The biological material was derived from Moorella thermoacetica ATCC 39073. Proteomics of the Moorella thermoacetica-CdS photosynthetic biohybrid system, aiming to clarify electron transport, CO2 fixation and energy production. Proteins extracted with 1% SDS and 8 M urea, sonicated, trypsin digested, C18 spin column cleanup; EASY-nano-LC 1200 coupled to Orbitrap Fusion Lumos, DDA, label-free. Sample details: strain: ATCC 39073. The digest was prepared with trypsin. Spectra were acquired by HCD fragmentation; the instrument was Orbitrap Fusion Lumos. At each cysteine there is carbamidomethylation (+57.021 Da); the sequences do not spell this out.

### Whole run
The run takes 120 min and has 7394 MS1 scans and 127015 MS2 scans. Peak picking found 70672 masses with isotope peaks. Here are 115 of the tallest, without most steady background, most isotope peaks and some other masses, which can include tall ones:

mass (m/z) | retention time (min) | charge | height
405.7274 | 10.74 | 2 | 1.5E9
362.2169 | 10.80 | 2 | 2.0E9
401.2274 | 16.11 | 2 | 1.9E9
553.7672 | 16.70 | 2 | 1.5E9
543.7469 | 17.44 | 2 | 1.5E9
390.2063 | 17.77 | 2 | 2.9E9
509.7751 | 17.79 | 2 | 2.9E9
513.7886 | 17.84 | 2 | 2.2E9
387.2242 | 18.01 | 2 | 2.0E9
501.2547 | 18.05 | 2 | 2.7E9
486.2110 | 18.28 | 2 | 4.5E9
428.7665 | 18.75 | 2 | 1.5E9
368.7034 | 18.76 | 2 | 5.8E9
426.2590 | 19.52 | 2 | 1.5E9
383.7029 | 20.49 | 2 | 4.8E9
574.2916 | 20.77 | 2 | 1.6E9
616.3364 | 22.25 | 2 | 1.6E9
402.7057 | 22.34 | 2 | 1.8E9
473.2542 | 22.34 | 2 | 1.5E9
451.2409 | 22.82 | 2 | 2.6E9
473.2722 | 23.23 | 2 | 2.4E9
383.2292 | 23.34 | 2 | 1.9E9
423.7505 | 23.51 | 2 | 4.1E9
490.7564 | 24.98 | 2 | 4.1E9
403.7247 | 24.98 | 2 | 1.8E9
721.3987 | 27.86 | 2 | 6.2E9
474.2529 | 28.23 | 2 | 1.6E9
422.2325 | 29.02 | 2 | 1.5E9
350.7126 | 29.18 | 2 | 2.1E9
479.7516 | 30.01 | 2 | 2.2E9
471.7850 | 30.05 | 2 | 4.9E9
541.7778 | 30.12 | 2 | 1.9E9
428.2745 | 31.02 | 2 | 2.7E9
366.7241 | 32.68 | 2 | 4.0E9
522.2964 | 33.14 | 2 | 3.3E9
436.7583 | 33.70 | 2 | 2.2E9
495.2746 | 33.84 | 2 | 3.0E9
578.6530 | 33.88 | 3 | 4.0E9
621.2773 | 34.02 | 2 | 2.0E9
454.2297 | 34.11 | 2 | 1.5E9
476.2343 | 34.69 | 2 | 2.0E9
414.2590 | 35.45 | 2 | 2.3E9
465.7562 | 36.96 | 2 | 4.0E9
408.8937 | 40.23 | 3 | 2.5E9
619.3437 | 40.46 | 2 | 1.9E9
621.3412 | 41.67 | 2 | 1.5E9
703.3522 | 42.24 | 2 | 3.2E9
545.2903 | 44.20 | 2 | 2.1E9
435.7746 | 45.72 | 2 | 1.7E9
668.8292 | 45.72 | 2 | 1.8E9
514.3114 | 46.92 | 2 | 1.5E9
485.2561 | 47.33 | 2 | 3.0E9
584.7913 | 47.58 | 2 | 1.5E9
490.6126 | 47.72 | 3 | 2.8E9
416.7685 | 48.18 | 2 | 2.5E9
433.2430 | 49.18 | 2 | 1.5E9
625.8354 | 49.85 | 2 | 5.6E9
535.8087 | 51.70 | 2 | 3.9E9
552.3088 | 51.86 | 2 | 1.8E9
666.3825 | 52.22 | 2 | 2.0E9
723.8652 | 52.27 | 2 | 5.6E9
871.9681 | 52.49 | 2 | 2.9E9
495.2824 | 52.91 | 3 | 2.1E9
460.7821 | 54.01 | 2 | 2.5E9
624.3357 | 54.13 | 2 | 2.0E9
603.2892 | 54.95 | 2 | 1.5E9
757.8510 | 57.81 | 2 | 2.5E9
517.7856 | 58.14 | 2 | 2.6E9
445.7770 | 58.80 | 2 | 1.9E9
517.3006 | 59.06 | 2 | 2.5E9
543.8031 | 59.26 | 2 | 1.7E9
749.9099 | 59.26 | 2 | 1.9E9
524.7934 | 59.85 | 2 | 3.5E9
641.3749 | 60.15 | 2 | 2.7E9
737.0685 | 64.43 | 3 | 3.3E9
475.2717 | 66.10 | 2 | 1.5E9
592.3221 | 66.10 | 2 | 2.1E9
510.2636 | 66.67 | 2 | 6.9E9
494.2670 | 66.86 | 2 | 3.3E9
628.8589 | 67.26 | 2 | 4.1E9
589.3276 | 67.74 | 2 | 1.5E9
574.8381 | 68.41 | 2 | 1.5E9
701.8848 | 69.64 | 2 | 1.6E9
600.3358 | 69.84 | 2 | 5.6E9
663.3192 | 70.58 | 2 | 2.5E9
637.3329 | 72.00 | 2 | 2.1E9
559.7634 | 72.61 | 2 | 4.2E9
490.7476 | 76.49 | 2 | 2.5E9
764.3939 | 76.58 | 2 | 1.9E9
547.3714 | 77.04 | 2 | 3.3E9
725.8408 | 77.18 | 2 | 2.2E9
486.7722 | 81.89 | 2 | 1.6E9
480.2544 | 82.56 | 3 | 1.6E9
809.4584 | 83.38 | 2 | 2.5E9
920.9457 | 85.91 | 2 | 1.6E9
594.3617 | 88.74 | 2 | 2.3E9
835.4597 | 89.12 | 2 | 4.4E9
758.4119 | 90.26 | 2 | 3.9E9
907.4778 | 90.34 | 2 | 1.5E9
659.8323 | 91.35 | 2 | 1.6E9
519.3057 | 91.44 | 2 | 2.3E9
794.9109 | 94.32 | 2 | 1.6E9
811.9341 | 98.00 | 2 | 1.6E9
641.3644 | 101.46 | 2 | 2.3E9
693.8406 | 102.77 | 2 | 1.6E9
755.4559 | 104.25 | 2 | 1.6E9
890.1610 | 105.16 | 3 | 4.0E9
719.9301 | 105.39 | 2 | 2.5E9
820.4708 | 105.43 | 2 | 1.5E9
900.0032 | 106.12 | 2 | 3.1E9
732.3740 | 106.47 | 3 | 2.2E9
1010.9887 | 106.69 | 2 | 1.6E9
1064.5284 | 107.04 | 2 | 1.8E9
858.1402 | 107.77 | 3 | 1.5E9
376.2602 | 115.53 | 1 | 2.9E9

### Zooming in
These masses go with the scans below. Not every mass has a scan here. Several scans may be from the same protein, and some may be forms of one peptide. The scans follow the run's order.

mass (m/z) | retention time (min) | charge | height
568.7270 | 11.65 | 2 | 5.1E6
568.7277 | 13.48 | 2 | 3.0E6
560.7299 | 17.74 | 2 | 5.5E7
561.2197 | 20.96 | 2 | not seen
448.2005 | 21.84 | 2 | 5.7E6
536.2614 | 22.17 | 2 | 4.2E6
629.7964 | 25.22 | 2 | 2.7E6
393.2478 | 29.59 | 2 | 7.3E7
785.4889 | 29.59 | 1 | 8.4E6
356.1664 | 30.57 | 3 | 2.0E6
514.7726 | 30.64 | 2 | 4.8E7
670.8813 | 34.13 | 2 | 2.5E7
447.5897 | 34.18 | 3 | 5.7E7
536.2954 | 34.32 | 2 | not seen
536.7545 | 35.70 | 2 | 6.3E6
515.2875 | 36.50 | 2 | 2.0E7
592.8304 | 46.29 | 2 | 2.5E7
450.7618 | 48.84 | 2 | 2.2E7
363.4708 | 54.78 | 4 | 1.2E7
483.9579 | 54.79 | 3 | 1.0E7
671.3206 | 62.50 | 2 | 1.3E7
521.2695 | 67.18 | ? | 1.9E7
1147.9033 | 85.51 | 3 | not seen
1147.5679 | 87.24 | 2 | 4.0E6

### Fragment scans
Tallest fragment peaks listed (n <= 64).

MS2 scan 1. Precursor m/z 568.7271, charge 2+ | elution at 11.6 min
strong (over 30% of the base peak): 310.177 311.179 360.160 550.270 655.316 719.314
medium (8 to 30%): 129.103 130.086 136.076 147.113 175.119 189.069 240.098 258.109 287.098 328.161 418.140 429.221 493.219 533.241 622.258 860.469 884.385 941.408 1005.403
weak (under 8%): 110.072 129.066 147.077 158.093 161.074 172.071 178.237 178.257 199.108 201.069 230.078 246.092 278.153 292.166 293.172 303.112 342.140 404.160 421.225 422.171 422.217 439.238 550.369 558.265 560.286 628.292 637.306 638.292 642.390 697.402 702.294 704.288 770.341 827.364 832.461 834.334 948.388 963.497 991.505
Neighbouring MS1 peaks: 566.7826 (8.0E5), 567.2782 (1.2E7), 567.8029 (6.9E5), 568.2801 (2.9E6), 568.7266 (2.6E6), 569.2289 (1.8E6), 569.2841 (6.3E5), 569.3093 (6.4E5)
Sequence: MGGGDPEGNM(ox)R - 99%
Protein: Probable transcriptional regulatory protein Moth_1704 (Moth_1704, Q2RHT3)
Marked peaks: 175.119 y1; 493.219 y4; 622.258 y5; 719.314 y6; 360.160 y6++; 834.334 y7; 948.388 y9; 1005.403 y10; 189.069 b2; 246.092 b3; 303.112 b4; 418.140 b5; 158.093 y1-NH3; 429.221 y4-CH4SO; 558.265 y5-CH4SO; 655.316 y6-CH4SO; 702.294 y6-NH3; 328.161 y6-CH4SO++; 770.341 y7-CH4SO; 827.364 y8-CH4SO; 884.385 y9-CH4SO; 941.408 y10-CH4SO; 161.074 a2; 172.071 internal GGG; 230.078 internal GGD; 287.098 internal GGGD

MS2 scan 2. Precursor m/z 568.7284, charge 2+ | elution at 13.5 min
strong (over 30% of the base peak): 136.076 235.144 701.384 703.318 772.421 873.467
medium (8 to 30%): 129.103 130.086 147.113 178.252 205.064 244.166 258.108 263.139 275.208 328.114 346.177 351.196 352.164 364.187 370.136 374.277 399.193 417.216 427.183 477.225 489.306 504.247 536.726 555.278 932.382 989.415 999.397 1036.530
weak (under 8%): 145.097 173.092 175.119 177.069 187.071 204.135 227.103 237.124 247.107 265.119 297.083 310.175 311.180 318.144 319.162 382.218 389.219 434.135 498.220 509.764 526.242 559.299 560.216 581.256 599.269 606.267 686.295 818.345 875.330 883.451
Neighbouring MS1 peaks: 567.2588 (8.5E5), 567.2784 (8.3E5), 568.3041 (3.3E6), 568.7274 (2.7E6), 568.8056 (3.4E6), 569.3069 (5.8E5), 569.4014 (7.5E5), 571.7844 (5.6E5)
Sequence: M(ox)GGGDPEGNMR - 99%
Protein: Probable transcriptional regulatory protein Moth_1704 (Moth_1704, Q2RHT3)
Marked peaks: 175.119 y1; 477.225 y4; 606.267 y5; 703.318 y6; 352.164 y6++; 818.345 y7; 932.382 y9; 989.415 y10; 205.064 b2; 434.135 b5; 686.295 y6-NH3; 370.136 b5-CH4SO; 177.069 a2; 536.726 prec-CH4SO++; 560.216 prec-NH3++

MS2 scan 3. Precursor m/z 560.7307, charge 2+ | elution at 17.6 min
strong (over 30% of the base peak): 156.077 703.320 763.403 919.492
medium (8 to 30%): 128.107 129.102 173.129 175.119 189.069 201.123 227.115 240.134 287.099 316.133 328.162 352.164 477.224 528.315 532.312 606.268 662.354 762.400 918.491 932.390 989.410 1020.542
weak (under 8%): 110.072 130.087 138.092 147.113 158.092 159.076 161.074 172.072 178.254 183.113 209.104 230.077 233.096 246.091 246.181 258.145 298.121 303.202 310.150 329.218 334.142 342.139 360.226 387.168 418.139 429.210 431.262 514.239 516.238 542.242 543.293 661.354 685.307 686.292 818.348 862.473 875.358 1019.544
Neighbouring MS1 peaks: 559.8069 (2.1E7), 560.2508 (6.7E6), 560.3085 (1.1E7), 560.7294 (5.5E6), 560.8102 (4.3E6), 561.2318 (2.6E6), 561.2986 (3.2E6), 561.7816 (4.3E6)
Against scan 1, this peptide measures about 15.99 Da lighter. Recurring here: that scan's b2, b3, b5 and y1. Moved by the same mass, divided by the ion's charge: scan 1's y4 to 477.224, y5 to 606.268, y6 to 703.320, y6++ to 352.164, y7 to 818.348.
Sequence: MGGGDPEGNMR - 99%
Protein: Probable transcriptional regulatory protein Moth_1704 (Moth_1704, Q2RHT3)
Marked peaks: 175.119 y1; 477.224 y4; 606.268 y5; 703.320 y6; 352.164 y6++; 818.348 y7; 932.390 y9; 989.410 y10; 189.069 b2; 246.091 b3; 418.139 b5; 158.092 y1-NH3; 685.307 y6-H2O; 686.292 y6-NH3; 161.074 a2; 172.072 internal GGG; 230.077 internal GGD; 287.099 internal GGGD
Likely interfering peptide: VTGVTETAGGVK [z=2] - 147.113 y1; 201.123 b2; 246.181 y2; 258.145 b3; 303.202 y3; 360.226 y4; 431.262 y5; 532.312 y6; 661.354 y7; 762.400 y8; 918.491 y10; 1019.544 y11

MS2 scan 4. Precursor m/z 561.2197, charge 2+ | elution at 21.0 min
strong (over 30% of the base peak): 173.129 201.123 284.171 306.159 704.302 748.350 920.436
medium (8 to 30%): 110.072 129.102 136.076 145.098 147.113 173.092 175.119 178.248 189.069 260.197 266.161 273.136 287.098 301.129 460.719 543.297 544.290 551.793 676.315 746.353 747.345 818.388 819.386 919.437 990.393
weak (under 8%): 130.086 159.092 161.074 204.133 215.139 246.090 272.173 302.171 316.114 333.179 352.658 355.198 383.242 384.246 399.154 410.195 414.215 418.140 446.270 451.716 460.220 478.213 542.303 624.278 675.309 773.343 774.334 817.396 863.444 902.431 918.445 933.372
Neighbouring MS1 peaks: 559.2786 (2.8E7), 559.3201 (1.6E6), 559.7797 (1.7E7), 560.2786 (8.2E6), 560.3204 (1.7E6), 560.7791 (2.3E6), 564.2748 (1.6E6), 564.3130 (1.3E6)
Relative to scan 3, the neutral mass is about 0.98 Da heavier. Recurring here: that scan's b2, b3, b5 and y1. Shifted by that mass, divided by the ion's charge: that scan's y6 to 704.302, y6++ to 352.658, y9 to 933.372, y10 to 990.393.
Sequence: MGGGDPEGN(deam)MR - 99%
Protein: Probable transcriptional regulatory protein Moth_1704 (Moth_1704, Q2RHT3)
Marked peaks: 175.119 y1; 306.159 y2; 704.302 y6; 352.658 y6++; 933.372 y9; 990.393 y10; 189.069 b2; 246.090 b3; 418.140 b5; 161.074 a2

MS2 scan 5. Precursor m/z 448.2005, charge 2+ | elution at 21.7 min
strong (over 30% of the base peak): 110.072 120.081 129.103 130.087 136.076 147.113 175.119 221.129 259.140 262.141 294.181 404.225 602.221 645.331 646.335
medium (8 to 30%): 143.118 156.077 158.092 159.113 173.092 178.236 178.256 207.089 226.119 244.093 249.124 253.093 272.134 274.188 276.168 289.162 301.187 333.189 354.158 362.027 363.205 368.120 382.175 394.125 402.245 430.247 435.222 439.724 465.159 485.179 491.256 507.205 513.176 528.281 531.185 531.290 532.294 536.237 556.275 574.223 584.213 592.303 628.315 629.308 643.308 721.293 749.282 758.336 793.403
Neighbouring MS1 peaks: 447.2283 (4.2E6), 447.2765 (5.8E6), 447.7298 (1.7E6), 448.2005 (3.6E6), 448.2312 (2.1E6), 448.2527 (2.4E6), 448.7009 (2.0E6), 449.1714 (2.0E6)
Sequence: unknown

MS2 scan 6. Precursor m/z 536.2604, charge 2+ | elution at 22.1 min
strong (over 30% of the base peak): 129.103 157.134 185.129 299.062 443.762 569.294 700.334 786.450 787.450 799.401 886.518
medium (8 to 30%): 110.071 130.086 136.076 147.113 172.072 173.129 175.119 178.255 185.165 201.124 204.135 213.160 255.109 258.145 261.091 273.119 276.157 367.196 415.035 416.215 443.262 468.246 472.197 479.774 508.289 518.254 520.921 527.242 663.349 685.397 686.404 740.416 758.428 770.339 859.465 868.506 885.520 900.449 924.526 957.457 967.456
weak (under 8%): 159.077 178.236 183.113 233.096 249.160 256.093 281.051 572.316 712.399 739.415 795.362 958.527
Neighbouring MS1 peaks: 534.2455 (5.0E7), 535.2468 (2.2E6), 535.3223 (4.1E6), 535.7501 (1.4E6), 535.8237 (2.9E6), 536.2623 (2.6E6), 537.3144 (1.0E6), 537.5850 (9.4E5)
Sequence: NGTVMTTYGK - 99%
Protein: Queuine tRNA-ribosyltransferase (tgt, Q2RHU3)
Marked peaks: 147.113 y1; 204.135 y2; 367.196 y3; 468.246 y4; 569.294 y5; 700.334 y6; 799.401 y7; 900.449 y8; 172.072 b2; 273.119 b3; 129.103 y1-H2O; 130.086 y1-NH3; 255.109 b3-H2O; 256.093 b3-NH3; 258.145 internal GTV; 136.076 imm. Y
Likely interfering peptide: AIVTLRPGDK [z=2] - 185.129 b2; 416.215 y4; 572.316 y5; 685.397 y6; 786.450 y7; 885.520 y8

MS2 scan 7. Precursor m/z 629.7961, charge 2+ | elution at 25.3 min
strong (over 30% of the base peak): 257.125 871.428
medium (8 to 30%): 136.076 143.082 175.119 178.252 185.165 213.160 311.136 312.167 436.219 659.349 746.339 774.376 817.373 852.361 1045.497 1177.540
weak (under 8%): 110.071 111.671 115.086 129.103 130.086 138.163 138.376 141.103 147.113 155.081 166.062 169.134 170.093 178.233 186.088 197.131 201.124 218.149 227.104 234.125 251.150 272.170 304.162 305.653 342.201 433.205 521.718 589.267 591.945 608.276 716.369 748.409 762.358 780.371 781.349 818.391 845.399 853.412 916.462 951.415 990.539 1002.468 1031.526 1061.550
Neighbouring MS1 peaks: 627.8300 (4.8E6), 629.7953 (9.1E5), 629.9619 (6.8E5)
Sequence: AANMPN(deam)ENIQR - 95%
Protein: Probable transcriptional regulatory protein Moth_1704 (Moth_1704, Q2RHT3)
Marked peaks: 175.119 y1; 659.349 y5; 774.376 y6; 871.428 y7; 436.219 y7++; 1002.468 y8; 143.082 b2; 257.125 b3; 853.412 y7-H2O; 115.086 a2

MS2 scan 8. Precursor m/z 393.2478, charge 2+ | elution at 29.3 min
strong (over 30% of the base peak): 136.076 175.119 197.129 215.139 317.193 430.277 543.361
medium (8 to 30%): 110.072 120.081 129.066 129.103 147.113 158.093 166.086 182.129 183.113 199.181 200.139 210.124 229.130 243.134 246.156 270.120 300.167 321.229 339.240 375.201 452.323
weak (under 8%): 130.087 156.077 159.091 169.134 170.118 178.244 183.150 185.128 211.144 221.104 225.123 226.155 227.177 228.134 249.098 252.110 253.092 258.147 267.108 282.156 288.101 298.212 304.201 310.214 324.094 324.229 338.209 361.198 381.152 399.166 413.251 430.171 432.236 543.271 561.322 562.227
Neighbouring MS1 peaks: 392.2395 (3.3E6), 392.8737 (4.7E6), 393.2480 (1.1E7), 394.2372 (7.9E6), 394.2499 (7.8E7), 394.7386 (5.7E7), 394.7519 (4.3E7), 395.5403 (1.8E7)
Sequence: EIIIAAR - 99%
Protein: Probable transcriptional regulatory protein Moth_1704 (Moth_1704, Q2RHT3)
Marked peaks: 175.119 y1; 246.156 y2; 317.193 y3; 430.277 y4; 543.361 y5; 243.134 b2; 158.093 y1-NH3; 229.130 y2-NH3; 300.167 y3-NH3; 413.251 y4-NH3; 225.123 b2-H2O; 338.209 b3-H2O; 215.139 a2; 185.128 internal IA; 199.181 internal II-CO; 227.177 internal II; 298.212 internal IIA

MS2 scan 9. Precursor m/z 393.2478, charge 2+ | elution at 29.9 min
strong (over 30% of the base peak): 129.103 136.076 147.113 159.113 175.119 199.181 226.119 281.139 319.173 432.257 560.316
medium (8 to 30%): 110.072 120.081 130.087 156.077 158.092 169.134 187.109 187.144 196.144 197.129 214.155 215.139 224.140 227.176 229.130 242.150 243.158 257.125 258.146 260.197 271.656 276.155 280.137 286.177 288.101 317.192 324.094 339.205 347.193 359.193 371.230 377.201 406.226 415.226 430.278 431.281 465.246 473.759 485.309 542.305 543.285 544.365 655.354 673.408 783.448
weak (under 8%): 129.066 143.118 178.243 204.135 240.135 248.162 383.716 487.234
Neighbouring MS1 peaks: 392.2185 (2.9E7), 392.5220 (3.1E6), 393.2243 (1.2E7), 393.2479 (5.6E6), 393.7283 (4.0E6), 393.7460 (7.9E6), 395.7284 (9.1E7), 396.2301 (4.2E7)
Same precursor as scan 8. The peaks in common include scan 8's y1, y3 and y4.
Sequence: EIIIAAR - 90%
Protein: Probable transcriptional regulatory protein Moth_1704 (Moth_1704, Q2RHT3)
Marked peaks: 175.119 y1; 317.192 y3; 430.278 y4; 158.092 y1-NH3; 229.130 y2-NH3; 215.139 a2

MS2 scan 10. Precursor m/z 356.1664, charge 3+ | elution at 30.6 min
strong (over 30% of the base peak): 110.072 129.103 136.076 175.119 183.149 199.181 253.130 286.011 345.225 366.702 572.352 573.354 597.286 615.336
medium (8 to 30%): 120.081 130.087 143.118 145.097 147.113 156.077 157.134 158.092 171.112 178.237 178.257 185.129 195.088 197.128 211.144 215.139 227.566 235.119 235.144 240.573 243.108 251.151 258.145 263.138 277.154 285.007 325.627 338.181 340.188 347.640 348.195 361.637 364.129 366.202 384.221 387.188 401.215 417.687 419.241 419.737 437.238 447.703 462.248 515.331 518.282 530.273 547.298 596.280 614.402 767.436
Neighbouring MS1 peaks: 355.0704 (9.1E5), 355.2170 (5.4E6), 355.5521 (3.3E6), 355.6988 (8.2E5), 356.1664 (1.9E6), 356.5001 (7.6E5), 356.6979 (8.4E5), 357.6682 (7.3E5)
Sequence: TAPGDLEAVR plus a calcium ion in place of two protons (+37.947 Da), site not determined - 35%; alternatively other - 65%
Protein: Probable transcriptional regulatory protein Moth_1704 (Moth_1704, Q2RHT3), if the peptide is right
Marked peaks: 175.119 y1; 345.225 y3; 447.703 y8++; 158.092 y1-NH3; 145.097 a2

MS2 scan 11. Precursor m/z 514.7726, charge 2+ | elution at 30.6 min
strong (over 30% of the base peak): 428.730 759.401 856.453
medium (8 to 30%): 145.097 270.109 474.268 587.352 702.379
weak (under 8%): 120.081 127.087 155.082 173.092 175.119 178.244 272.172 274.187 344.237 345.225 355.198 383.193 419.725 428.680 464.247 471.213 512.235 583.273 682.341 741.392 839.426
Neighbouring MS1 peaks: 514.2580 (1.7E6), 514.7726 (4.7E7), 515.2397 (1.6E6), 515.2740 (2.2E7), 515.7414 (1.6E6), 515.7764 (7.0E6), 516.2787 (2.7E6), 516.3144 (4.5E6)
Sequence: TAPGDLEAVR - 99%
Protein: Probable transcriptional regulatory protein Moth_1704 (Moth_1704, Q2RHT3)
Marked peaks: 175.119 y1; 274.187 y2; 345.225 y3; 474.268 y4; 587.352 y5; 702.379 y6; 759.401 y7; 856.453 y8; 428.730 y8++; 464.247 y9++; 173.092 b2; 741.392 y7-H2O; 839.426 y8-NH3; 419.725 y8-H2O++; 155.082 b2-H2O; 145.097 a2; 270.109 internal PGD; 383.193 internal PGDL; 512.235 internal PGDLE; 583.273 internal PGDLEA

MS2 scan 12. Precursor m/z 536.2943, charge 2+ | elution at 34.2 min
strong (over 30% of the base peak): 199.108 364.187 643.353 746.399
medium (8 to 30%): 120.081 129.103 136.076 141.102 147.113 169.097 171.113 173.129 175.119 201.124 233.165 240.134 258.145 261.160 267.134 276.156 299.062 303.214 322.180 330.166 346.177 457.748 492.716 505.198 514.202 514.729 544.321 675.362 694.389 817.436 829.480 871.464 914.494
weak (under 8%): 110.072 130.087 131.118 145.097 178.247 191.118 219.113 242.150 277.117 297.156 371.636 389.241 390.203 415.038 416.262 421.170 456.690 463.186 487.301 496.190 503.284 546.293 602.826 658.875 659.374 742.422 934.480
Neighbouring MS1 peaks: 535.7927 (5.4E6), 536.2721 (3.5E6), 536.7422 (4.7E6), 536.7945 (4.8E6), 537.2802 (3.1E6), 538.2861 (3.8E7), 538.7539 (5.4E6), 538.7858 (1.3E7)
Sequence: TVEVPAGDKR - 99%
Protein: Probable transcriptional regulatory protein Moth_1704 (Moth_1704, Q2RHT3)
Marked peaks: 175.119 y1; 303.214 y2; 643.353 y6; 322.180 y6++; 742.422 y7; 871.464 y8; 201.124 b2; 330.166 b3; 173.129 a2

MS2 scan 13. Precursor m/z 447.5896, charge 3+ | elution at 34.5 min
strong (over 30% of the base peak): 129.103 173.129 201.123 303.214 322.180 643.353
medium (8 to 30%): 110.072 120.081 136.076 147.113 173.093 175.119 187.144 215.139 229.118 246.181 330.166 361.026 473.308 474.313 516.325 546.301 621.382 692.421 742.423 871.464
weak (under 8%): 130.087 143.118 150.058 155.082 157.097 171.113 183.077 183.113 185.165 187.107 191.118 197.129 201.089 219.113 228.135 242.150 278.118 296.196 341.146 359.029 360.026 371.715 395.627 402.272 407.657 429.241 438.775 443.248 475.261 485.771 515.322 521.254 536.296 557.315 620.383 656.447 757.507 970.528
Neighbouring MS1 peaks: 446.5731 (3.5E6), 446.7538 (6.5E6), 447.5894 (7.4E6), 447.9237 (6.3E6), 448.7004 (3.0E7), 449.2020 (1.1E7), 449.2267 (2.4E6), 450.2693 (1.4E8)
Relative to scan 12, this peptide measures about 269.17 Da heavier. Recurring here: scan 12's y1, y2, y6, y6++, y7 and y8.
Sequence: GVITVEVPAGDKR - 99%
Protein: Probable transcriptional regulatory protein Moth_1704 (Moth_1704, Q2RHT3)
Marked peaks: 175.119 y1; 303.214 y2; 475.261 y4; 546.301 y5; 643.353 y6; 322.180 y6++; 742.423 y7; 371.715 y7++; 871.464 y8; 970.528 y9; 485.771 y9++; 536.296 y10++; 157.097 b2; 129.103 a2; 173.129 internal TV-CO; 183.113 internal TV-H2O; 187.144 internal IT-CO; 197.129 internal VP; 201.123 internal TV; 215.139 internal IT; 229.118 internal VE; 330.166 internal TVE; 341.146 internal PAGD; 443.248 internal ITVE

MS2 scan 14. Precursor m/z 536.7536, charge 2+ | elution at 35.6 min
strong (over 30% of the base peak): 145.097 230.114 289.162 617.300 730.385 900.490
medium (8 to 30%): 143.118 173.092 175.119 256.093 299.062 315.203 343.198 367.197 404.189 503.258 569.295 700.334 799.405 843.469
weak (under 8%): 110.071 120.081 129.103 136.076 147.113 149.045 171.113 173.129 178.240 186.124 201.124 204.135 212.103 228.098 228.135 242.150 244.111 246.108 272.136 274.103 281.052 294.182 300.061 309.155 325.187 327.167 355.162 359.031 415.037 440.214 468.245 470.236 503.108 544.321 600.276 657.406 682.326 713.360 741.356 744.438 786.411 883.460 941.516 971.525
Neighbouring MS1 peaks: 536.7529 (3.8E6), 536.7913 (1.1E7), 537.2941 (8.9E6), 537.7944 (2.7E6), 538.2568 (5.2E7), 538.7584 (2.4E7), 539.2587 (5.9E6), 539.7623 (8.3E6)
Compared with scan 6, this peptide measures about 0.99 Da heavier. The peaks in common include scan 6's y1, y2, y3, y4, y5, y6 and y7. Shifted by that mass: that scan's b3 to 274.103.
Sequence: N(deam)GTVMTTYGK - 90%
Protein: Queuine tRNA-ribosyltransferase (tgt, Q2RHU3)
Marked peaks: 147.113 y1; 204.135 y2; 367.197 y3; 468.245 y4; 569.295 y5; 700.334 y6; 799.405 y7; 274.103 b3; 129.103 y1-H2O; 186.124 y2-H2O; 682.326 y6-H2O; 470.236 y9-H2O++; 256.093 b3-H2O; 355.162 b4-H2O; 246.108 a3; 136.076 imm. Y

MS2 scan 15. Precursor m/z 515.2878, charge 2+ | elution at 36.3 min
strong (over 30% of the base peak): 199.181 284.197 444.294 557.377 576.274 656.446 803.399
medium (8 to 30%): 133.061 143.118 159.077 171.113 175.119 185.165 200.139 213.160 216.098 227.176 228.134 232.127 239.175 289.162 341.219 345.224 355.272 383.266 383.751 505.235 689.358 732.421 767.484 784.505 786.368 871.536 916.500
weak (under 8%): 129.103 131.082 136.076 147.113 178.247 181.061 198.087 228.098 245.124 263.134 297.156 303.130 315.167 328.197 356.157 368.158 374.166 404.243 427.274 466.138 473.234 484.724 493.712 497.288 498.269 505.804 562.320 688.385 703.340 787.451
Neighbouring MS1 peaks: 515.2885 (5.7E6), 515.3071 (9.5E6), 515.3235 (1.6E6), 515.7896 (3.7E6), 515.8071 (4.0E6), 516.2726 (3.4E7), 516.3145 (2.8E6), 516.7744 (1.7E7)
Sequence: LLNIATDNR - 99%
Protein: Probable transcriptional regulatory protein Moth_1704 (Moth_1704, Q2RHT3)
Marked peaks: 175.119 y1; 289.162 y2; 505.235 y4; 576.274 y5; 689.358 y6; 803.399 y7; 227.176 b2; 341.219 b3; 786.368 y7-NH3; 199.181 a2

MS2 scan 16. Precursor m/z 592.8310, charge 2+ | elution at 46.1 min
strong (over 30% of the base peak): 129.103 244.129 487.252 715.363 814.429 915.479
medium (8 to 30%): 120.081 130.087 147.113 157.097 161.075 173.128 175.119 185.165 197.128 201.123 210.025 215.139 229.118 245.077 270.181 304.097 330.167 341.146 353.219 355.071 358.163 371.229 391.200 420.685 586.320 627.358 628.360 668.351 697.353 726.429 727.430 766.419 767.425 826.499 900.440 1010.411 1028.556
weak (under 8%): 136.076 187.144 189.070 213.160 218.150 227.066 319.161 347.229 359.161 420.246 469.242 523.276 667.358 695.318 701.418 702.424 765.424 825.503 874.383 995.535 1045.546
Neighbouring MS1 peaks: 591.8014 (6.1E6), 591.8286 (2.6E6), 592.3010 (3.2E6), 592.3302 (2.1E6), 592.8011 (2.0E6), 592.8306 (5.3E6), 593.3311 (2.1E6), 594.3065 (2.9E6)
Relative to scan 13, the neutral mass is about 156.10 Da lighter. The peaks in common include scan 13's b2. Shifted by that mass: that scan's y2 to 147.113 (y1 here), y4 to 319.161 (y3 here), y6 to 487.252 (y5 here), y7 to 586.320 (y6 here), y8 to 715.363 (y7 here).
Sequence: GVITVEVPAGDK - 99%
Protein: Probable transcriptional regulatory protein Moth_1704 (Moth_1704, Q2RHT3)
Marked peaks: 147.113 y1; 319.161 y3; 487.252 y5; 586.320 y6; 715.363 y7; 814.429 y8; 915.479 y9; 1028.556 y10; 157.097 b2; 270.181 b3; 371.229 b4; 130.087 y1-NH3; 244.129 y2-H2O; 469.242 y5-H2O; 697.353 y7-H2O; 353.219 b4-H2O; 129.103 a2; 173.128 internal TV-CO; 185.165 internal VI-CO; 187.144 internal IT-CO; 197.128 internal VP; 201.123 internal TV; 213.160 internal VI; 215.139 internal IT; 229.118 internal VE; 330.167 internal TVE; 341.146 internal PAGD

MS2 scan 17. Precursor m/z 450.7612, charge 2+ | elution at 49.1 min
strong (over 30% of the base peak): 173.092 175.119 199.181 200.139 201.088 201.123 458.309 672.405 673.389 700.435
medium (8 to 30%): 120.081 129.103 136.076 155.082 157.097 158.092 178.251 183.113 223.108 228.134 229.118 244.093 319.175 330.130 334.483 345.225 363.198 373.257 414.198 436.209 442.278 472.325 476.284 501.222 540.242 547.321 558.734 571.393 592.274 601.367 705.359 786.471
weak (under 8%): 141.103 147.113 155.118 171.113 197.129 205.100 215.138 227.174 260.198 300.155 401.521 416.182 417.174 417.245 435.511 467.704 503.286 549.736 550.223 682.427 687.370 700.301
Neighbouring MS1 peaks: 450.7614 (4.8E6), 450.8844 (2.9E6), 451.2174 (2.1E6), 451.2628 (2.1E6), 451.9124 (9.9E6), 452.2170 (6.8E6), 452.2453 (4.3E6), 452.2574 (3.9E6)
Sequence: AEEILGLR - 90%
Protein: Queuine tRNA-ribosyltransferase (tgt, Q2RHU3)
Marked peaks: 175.119 y1; 345.225 y3; 458.309 y4; 571.393 y5; 700.435 y6; 201.088 b2; 330.130 b3; 158.092 y1-NH3; 682.427 y6-H2O; 173.092 a2
Likely interfering peptide: HPEVELVALTSR [z=3] - 363.198 y3; 476.284 y4; 547.321 y5; 592.274 b5; 705.359 b6

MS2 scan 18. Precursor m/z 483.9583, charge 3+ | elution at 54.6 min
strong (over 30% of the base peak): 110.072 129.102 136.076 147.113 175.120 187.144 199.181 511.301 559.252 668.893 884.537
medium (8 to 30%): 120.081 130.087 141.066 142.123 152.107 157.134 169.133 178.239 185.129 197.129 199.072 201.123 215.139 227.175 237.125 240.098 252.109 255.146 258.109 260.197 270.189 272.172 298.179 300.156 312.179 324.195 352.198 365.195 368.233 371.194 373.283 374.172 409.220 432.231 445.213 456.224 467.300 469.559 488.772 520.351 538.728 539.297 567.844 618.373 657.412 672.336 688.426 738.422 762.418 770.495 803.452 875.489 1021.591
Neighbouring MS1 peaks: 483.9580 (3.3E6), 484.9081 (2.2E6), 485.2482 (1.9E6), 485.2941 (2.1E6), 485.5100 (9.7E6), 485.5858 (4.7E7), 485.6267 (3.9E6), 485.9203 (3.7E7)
Sequence: LTTIHNLHFLIK - 99%
Protein: Queuine tRNA-ribosyltransferase (tgt, Q2RHU3)
Marked peaks: 147.113 y1; 260.197 y2; 373.283 y3; 187.144 y3++; 520.351 y4; 657.412 y5; 770.495 y6; 884.537 y7; 1021.591 y8; 511.301 y8++; 567.844 y9++; 618.373 y10++; 668.893 y11++; 215.139 b2; 539.297 b9++; 129.102 y1-H2O; 130.087 y1-NH3; 197.129 b2-H2O; 298.179 b3-H2O; 199.181 internal LI-CO; 227.175 internal LI; 252.109 internal HN; 352.198 internal TIH; 365.195 internal IHN; 110.072 imm. H; 120.081 imm. F

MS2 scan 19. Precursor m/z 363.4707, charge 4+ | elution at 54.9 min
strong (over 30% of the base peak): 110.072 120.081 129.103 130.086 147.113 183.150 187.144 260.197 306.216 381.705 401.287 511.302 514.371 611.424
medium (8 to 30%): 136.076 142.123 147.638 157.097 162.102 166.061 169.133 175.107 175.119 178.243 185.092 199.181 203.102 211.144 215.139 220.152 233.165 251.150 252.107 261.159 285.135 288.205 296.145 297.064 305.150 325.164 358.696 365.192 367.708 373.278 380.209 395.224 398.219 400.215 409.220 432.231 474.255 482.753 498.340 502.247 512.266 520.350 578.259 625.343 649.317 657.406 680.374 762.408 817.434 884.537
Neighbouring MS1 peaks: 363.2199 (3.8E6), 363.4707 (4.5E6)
Sequence: LTTIHNLHFLIK selected as M+1 - 99%
Protein: Queuine tRNA-ribosyltransferase (tgt, Q2RHU3)
Marked peaks: 147.113 y1; 260.197 y2; 373.278 y3; 187.144 y3++; 520.350 y4; 657.406 y5; 884.537 y7; 511.302 y8++; 215.139 b2; 680.374 b6; 129.103 y1-H2O; 130.086 y1-NH3; 365.192 internal IHN; 398.219 internal LHF; 512.266 internal NLHF; 110.072 imm. H; 120.081 imm. F

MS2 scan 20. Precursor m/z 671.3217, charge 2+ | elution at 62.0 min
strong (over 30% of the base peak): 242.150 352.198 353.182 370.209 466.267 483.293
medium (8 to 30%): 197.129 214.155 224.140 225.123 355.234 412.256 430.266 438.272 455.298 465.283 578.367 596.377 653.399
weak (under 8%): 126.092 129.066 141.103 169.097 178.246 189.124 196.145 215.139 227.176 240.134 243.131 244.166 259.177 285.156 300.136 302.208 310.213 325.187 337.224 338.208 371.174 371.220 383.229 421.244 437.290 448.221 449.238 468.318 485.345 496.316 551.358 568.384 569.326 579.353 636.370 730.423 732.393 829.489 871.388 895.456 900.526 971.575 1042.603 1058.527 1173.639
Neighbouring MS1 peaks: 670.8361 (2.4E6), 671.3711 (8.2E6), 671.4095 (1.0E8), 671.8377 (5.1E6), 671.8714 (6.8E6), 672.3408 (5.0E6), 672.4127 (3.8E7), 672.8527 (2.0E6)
Sequence: LEEVAADFYER - 60%; alternatively other - 40%
Protein: Queuine tRNA-ribosyltransferase (tgt, Q2RHU3), if the peptide is right
Marked peaks: 871.388 y7; 243.131 b2; 225.123 b2-H2O; 215.139 a2

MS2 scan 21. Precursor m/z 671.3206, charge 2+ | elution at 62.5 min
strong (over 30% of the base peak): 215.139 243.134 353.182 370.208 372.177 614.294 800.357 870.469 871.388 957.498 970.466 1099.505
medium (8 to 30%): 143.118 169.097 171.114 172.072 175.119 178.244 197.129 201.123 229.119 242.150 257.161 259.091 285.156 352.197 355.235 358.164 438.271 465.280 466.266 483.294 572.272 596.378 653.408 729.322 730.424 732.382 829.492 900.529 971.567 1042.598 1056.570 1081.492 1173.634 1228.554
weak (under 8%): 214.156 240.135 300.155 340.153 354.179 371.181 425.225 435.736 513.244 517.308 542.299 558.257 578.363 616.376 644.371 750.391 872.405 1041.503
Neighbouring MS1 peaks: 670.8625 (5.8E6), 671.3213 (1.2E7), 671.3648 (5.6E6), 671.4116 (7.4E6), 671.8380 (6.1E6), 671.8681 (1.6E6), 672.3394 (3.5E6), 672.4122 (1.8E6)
Sequence: LEEVAADFYER - 99%
Protein: Queuine tRNA-ribosyltransferase (tgt, Q2RHU3)
Marked peaks: 175.119 y1; 614.294 y4; 729.322 y5; 800.357 y6; 871.388 y7; 970.466 y8; 1099.505 y9; 1228.554 y10; 243.134 b2; 372.177 b3; 1081.492 y9-H2O; 215.139 a2; 242.150 internal VAA; 300.155 internal EVA
Likely interfering peptide: GNIVSPEEIINR [z=2] - 172.072 b2; 285.156 b3; 644.371 y5; 870.469 y7; 957.498 y8; 1056.570 y9

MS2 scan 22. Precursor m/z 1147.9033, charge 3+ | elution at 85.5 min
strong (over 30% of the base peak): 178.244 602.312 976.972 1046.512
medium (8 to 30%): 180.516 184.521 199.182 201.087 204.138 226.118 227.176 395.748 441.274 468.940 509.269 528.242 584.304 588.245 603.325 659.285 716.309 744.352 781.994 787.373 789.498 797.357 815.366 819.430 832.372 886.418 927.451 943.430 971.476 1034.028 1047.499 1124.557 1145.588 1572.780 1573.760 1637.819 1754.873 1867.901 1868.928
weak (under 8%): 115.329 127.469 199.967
Sequence: EALEASGVTITHAEVEMVPQTTVTIDDPETAGK selected as M+2 - 90%
Protein: Probable transcriptional regulatory protein Moth_1704 (Moth_1704, Q2RHT3)
Marked peaks: 204.138 y2; 602.312 y6; 832.372 y8; 1046.512 y10; 1145.588 y11; 1572.780 y15; 201.087 b2; 1637.819 b16; 1867.901 b18; 584.304 y6-H2O; 927.451 y9-H2O

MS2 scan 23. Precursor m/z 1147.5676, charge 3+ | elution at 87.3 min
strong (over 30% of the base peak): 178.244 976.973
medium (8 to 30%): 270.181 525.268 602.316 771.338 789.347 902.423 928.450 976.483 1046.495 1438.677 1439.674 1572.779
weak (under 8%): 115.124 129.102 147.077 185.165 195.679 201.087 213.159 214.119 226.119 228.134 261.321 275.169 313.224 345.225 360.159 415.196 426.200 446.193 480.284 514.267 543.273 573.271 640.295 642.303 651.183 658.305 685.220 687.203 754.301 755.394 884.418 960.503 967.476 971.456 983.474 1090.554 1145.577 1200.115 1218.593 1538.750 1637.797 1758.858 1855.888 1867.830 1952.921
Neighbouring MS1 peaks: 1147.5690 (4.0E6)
Sequence: EALEASGVTITHAEVEMVPQTTVTIDDPETAGK selected as M+1 - 90%
Protein: Probable transcriptional regulatory protein Moth_1704 (Moth_1704, Q2RHT3)
Marked peaks: 275.169 y3; 602.316 y6; 1046.495 y10; 1145.577 y11; 1572.779 y15; 201.087 b2; 658.305 b7; 1637.797 b16; 129.102 y1-H2O; 640.295 b7-H2O

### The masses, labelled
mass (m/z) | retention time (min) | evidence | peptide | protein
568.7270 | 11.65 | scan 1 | MGGGDPEGNM(ox)R | Moth_1704
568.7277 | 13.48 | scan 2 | M(ox)GGGDPEGNMR | Moth_1704
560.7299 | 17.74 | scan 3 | MGGGDPEGNMR | Moth_1704
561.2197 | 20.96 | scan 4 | MGGGDPEGN(deam)MR | Moth_1704
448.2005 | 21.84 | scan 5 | unknown | -
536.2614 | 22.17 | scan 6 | NGTVMTTYGK | tgt
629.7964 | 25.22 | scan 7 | AANMPN(deam)ENIQR | Moth_1704
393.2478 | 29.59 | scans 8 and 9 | EIIIAAR | Moth_1704
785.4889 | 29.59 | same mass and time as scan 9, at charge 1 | EIIIAAR | Moth_1704
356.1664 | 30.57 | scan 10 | TAPGDLEAVR with a calcium ion in place of two protons (+37.947 Da) (unlocalised) (only a guess) | Moth_1704, if the peptide is right
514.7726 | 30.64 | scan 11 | TAPGDLEAVR | Moth_1704
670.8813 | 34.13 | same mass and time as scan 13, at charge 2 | GVITVEVPAGDKR | Moth_1704
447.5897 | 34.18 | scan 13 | GVITVEVPAGDKR | Moth_1704
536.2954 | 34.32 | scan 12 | TVEVPAGDKR | Moth_1704
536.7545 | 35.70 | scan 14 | N(deam)GTVMTTYGK | tgt
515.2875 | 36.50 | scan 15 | LLNIATDNR | Moth_1704
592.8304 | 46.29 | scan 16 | GVITVEVPAGDK | Moth_1704
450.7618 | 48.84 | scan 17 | AEEILGLR | tgt
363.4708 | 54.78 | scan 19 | LTTIHNLHFLIK selected as M+1 | tgt
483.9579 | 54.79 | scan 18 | LTTIHNLHFLIK | tgt
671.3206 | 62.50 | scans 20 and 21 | LEEVAADFYER | tgt
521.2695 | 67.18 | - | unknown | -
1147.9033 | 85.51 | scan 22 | EALEASGVTITHAEVEMVPQTTVTIDDPETAGK selected as M+2 | Moth_1704
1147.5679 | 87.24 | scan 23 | EALEASGVTITHAEVEMVPQTTVTIDDPETAGK selected as M+1 | Moth_1704

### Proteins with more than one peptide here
- Scans 1, 2, 3, 4, 7, 8, 9, 11, 12, 13, 15, 16, 22 and 23: 9 peptides of Probable transcriptional regulatory protein Moth_1704 (Moth_1704, Q2RHT3). These scans cover residues 31-48, 58-68, 98-106, 138-150 and 177-219 of its 252 residues. Scan 10 may belong here too.
- Scans 6, 14, 17, 18, 19 and 21: 4 peptides of Queuine tRNA-ribosyltransferase (tgt, Q2RHU3). These scans cover residues 277-286, 324-343 and 357-367 of its 373 residues. Scan 20 may belong here too.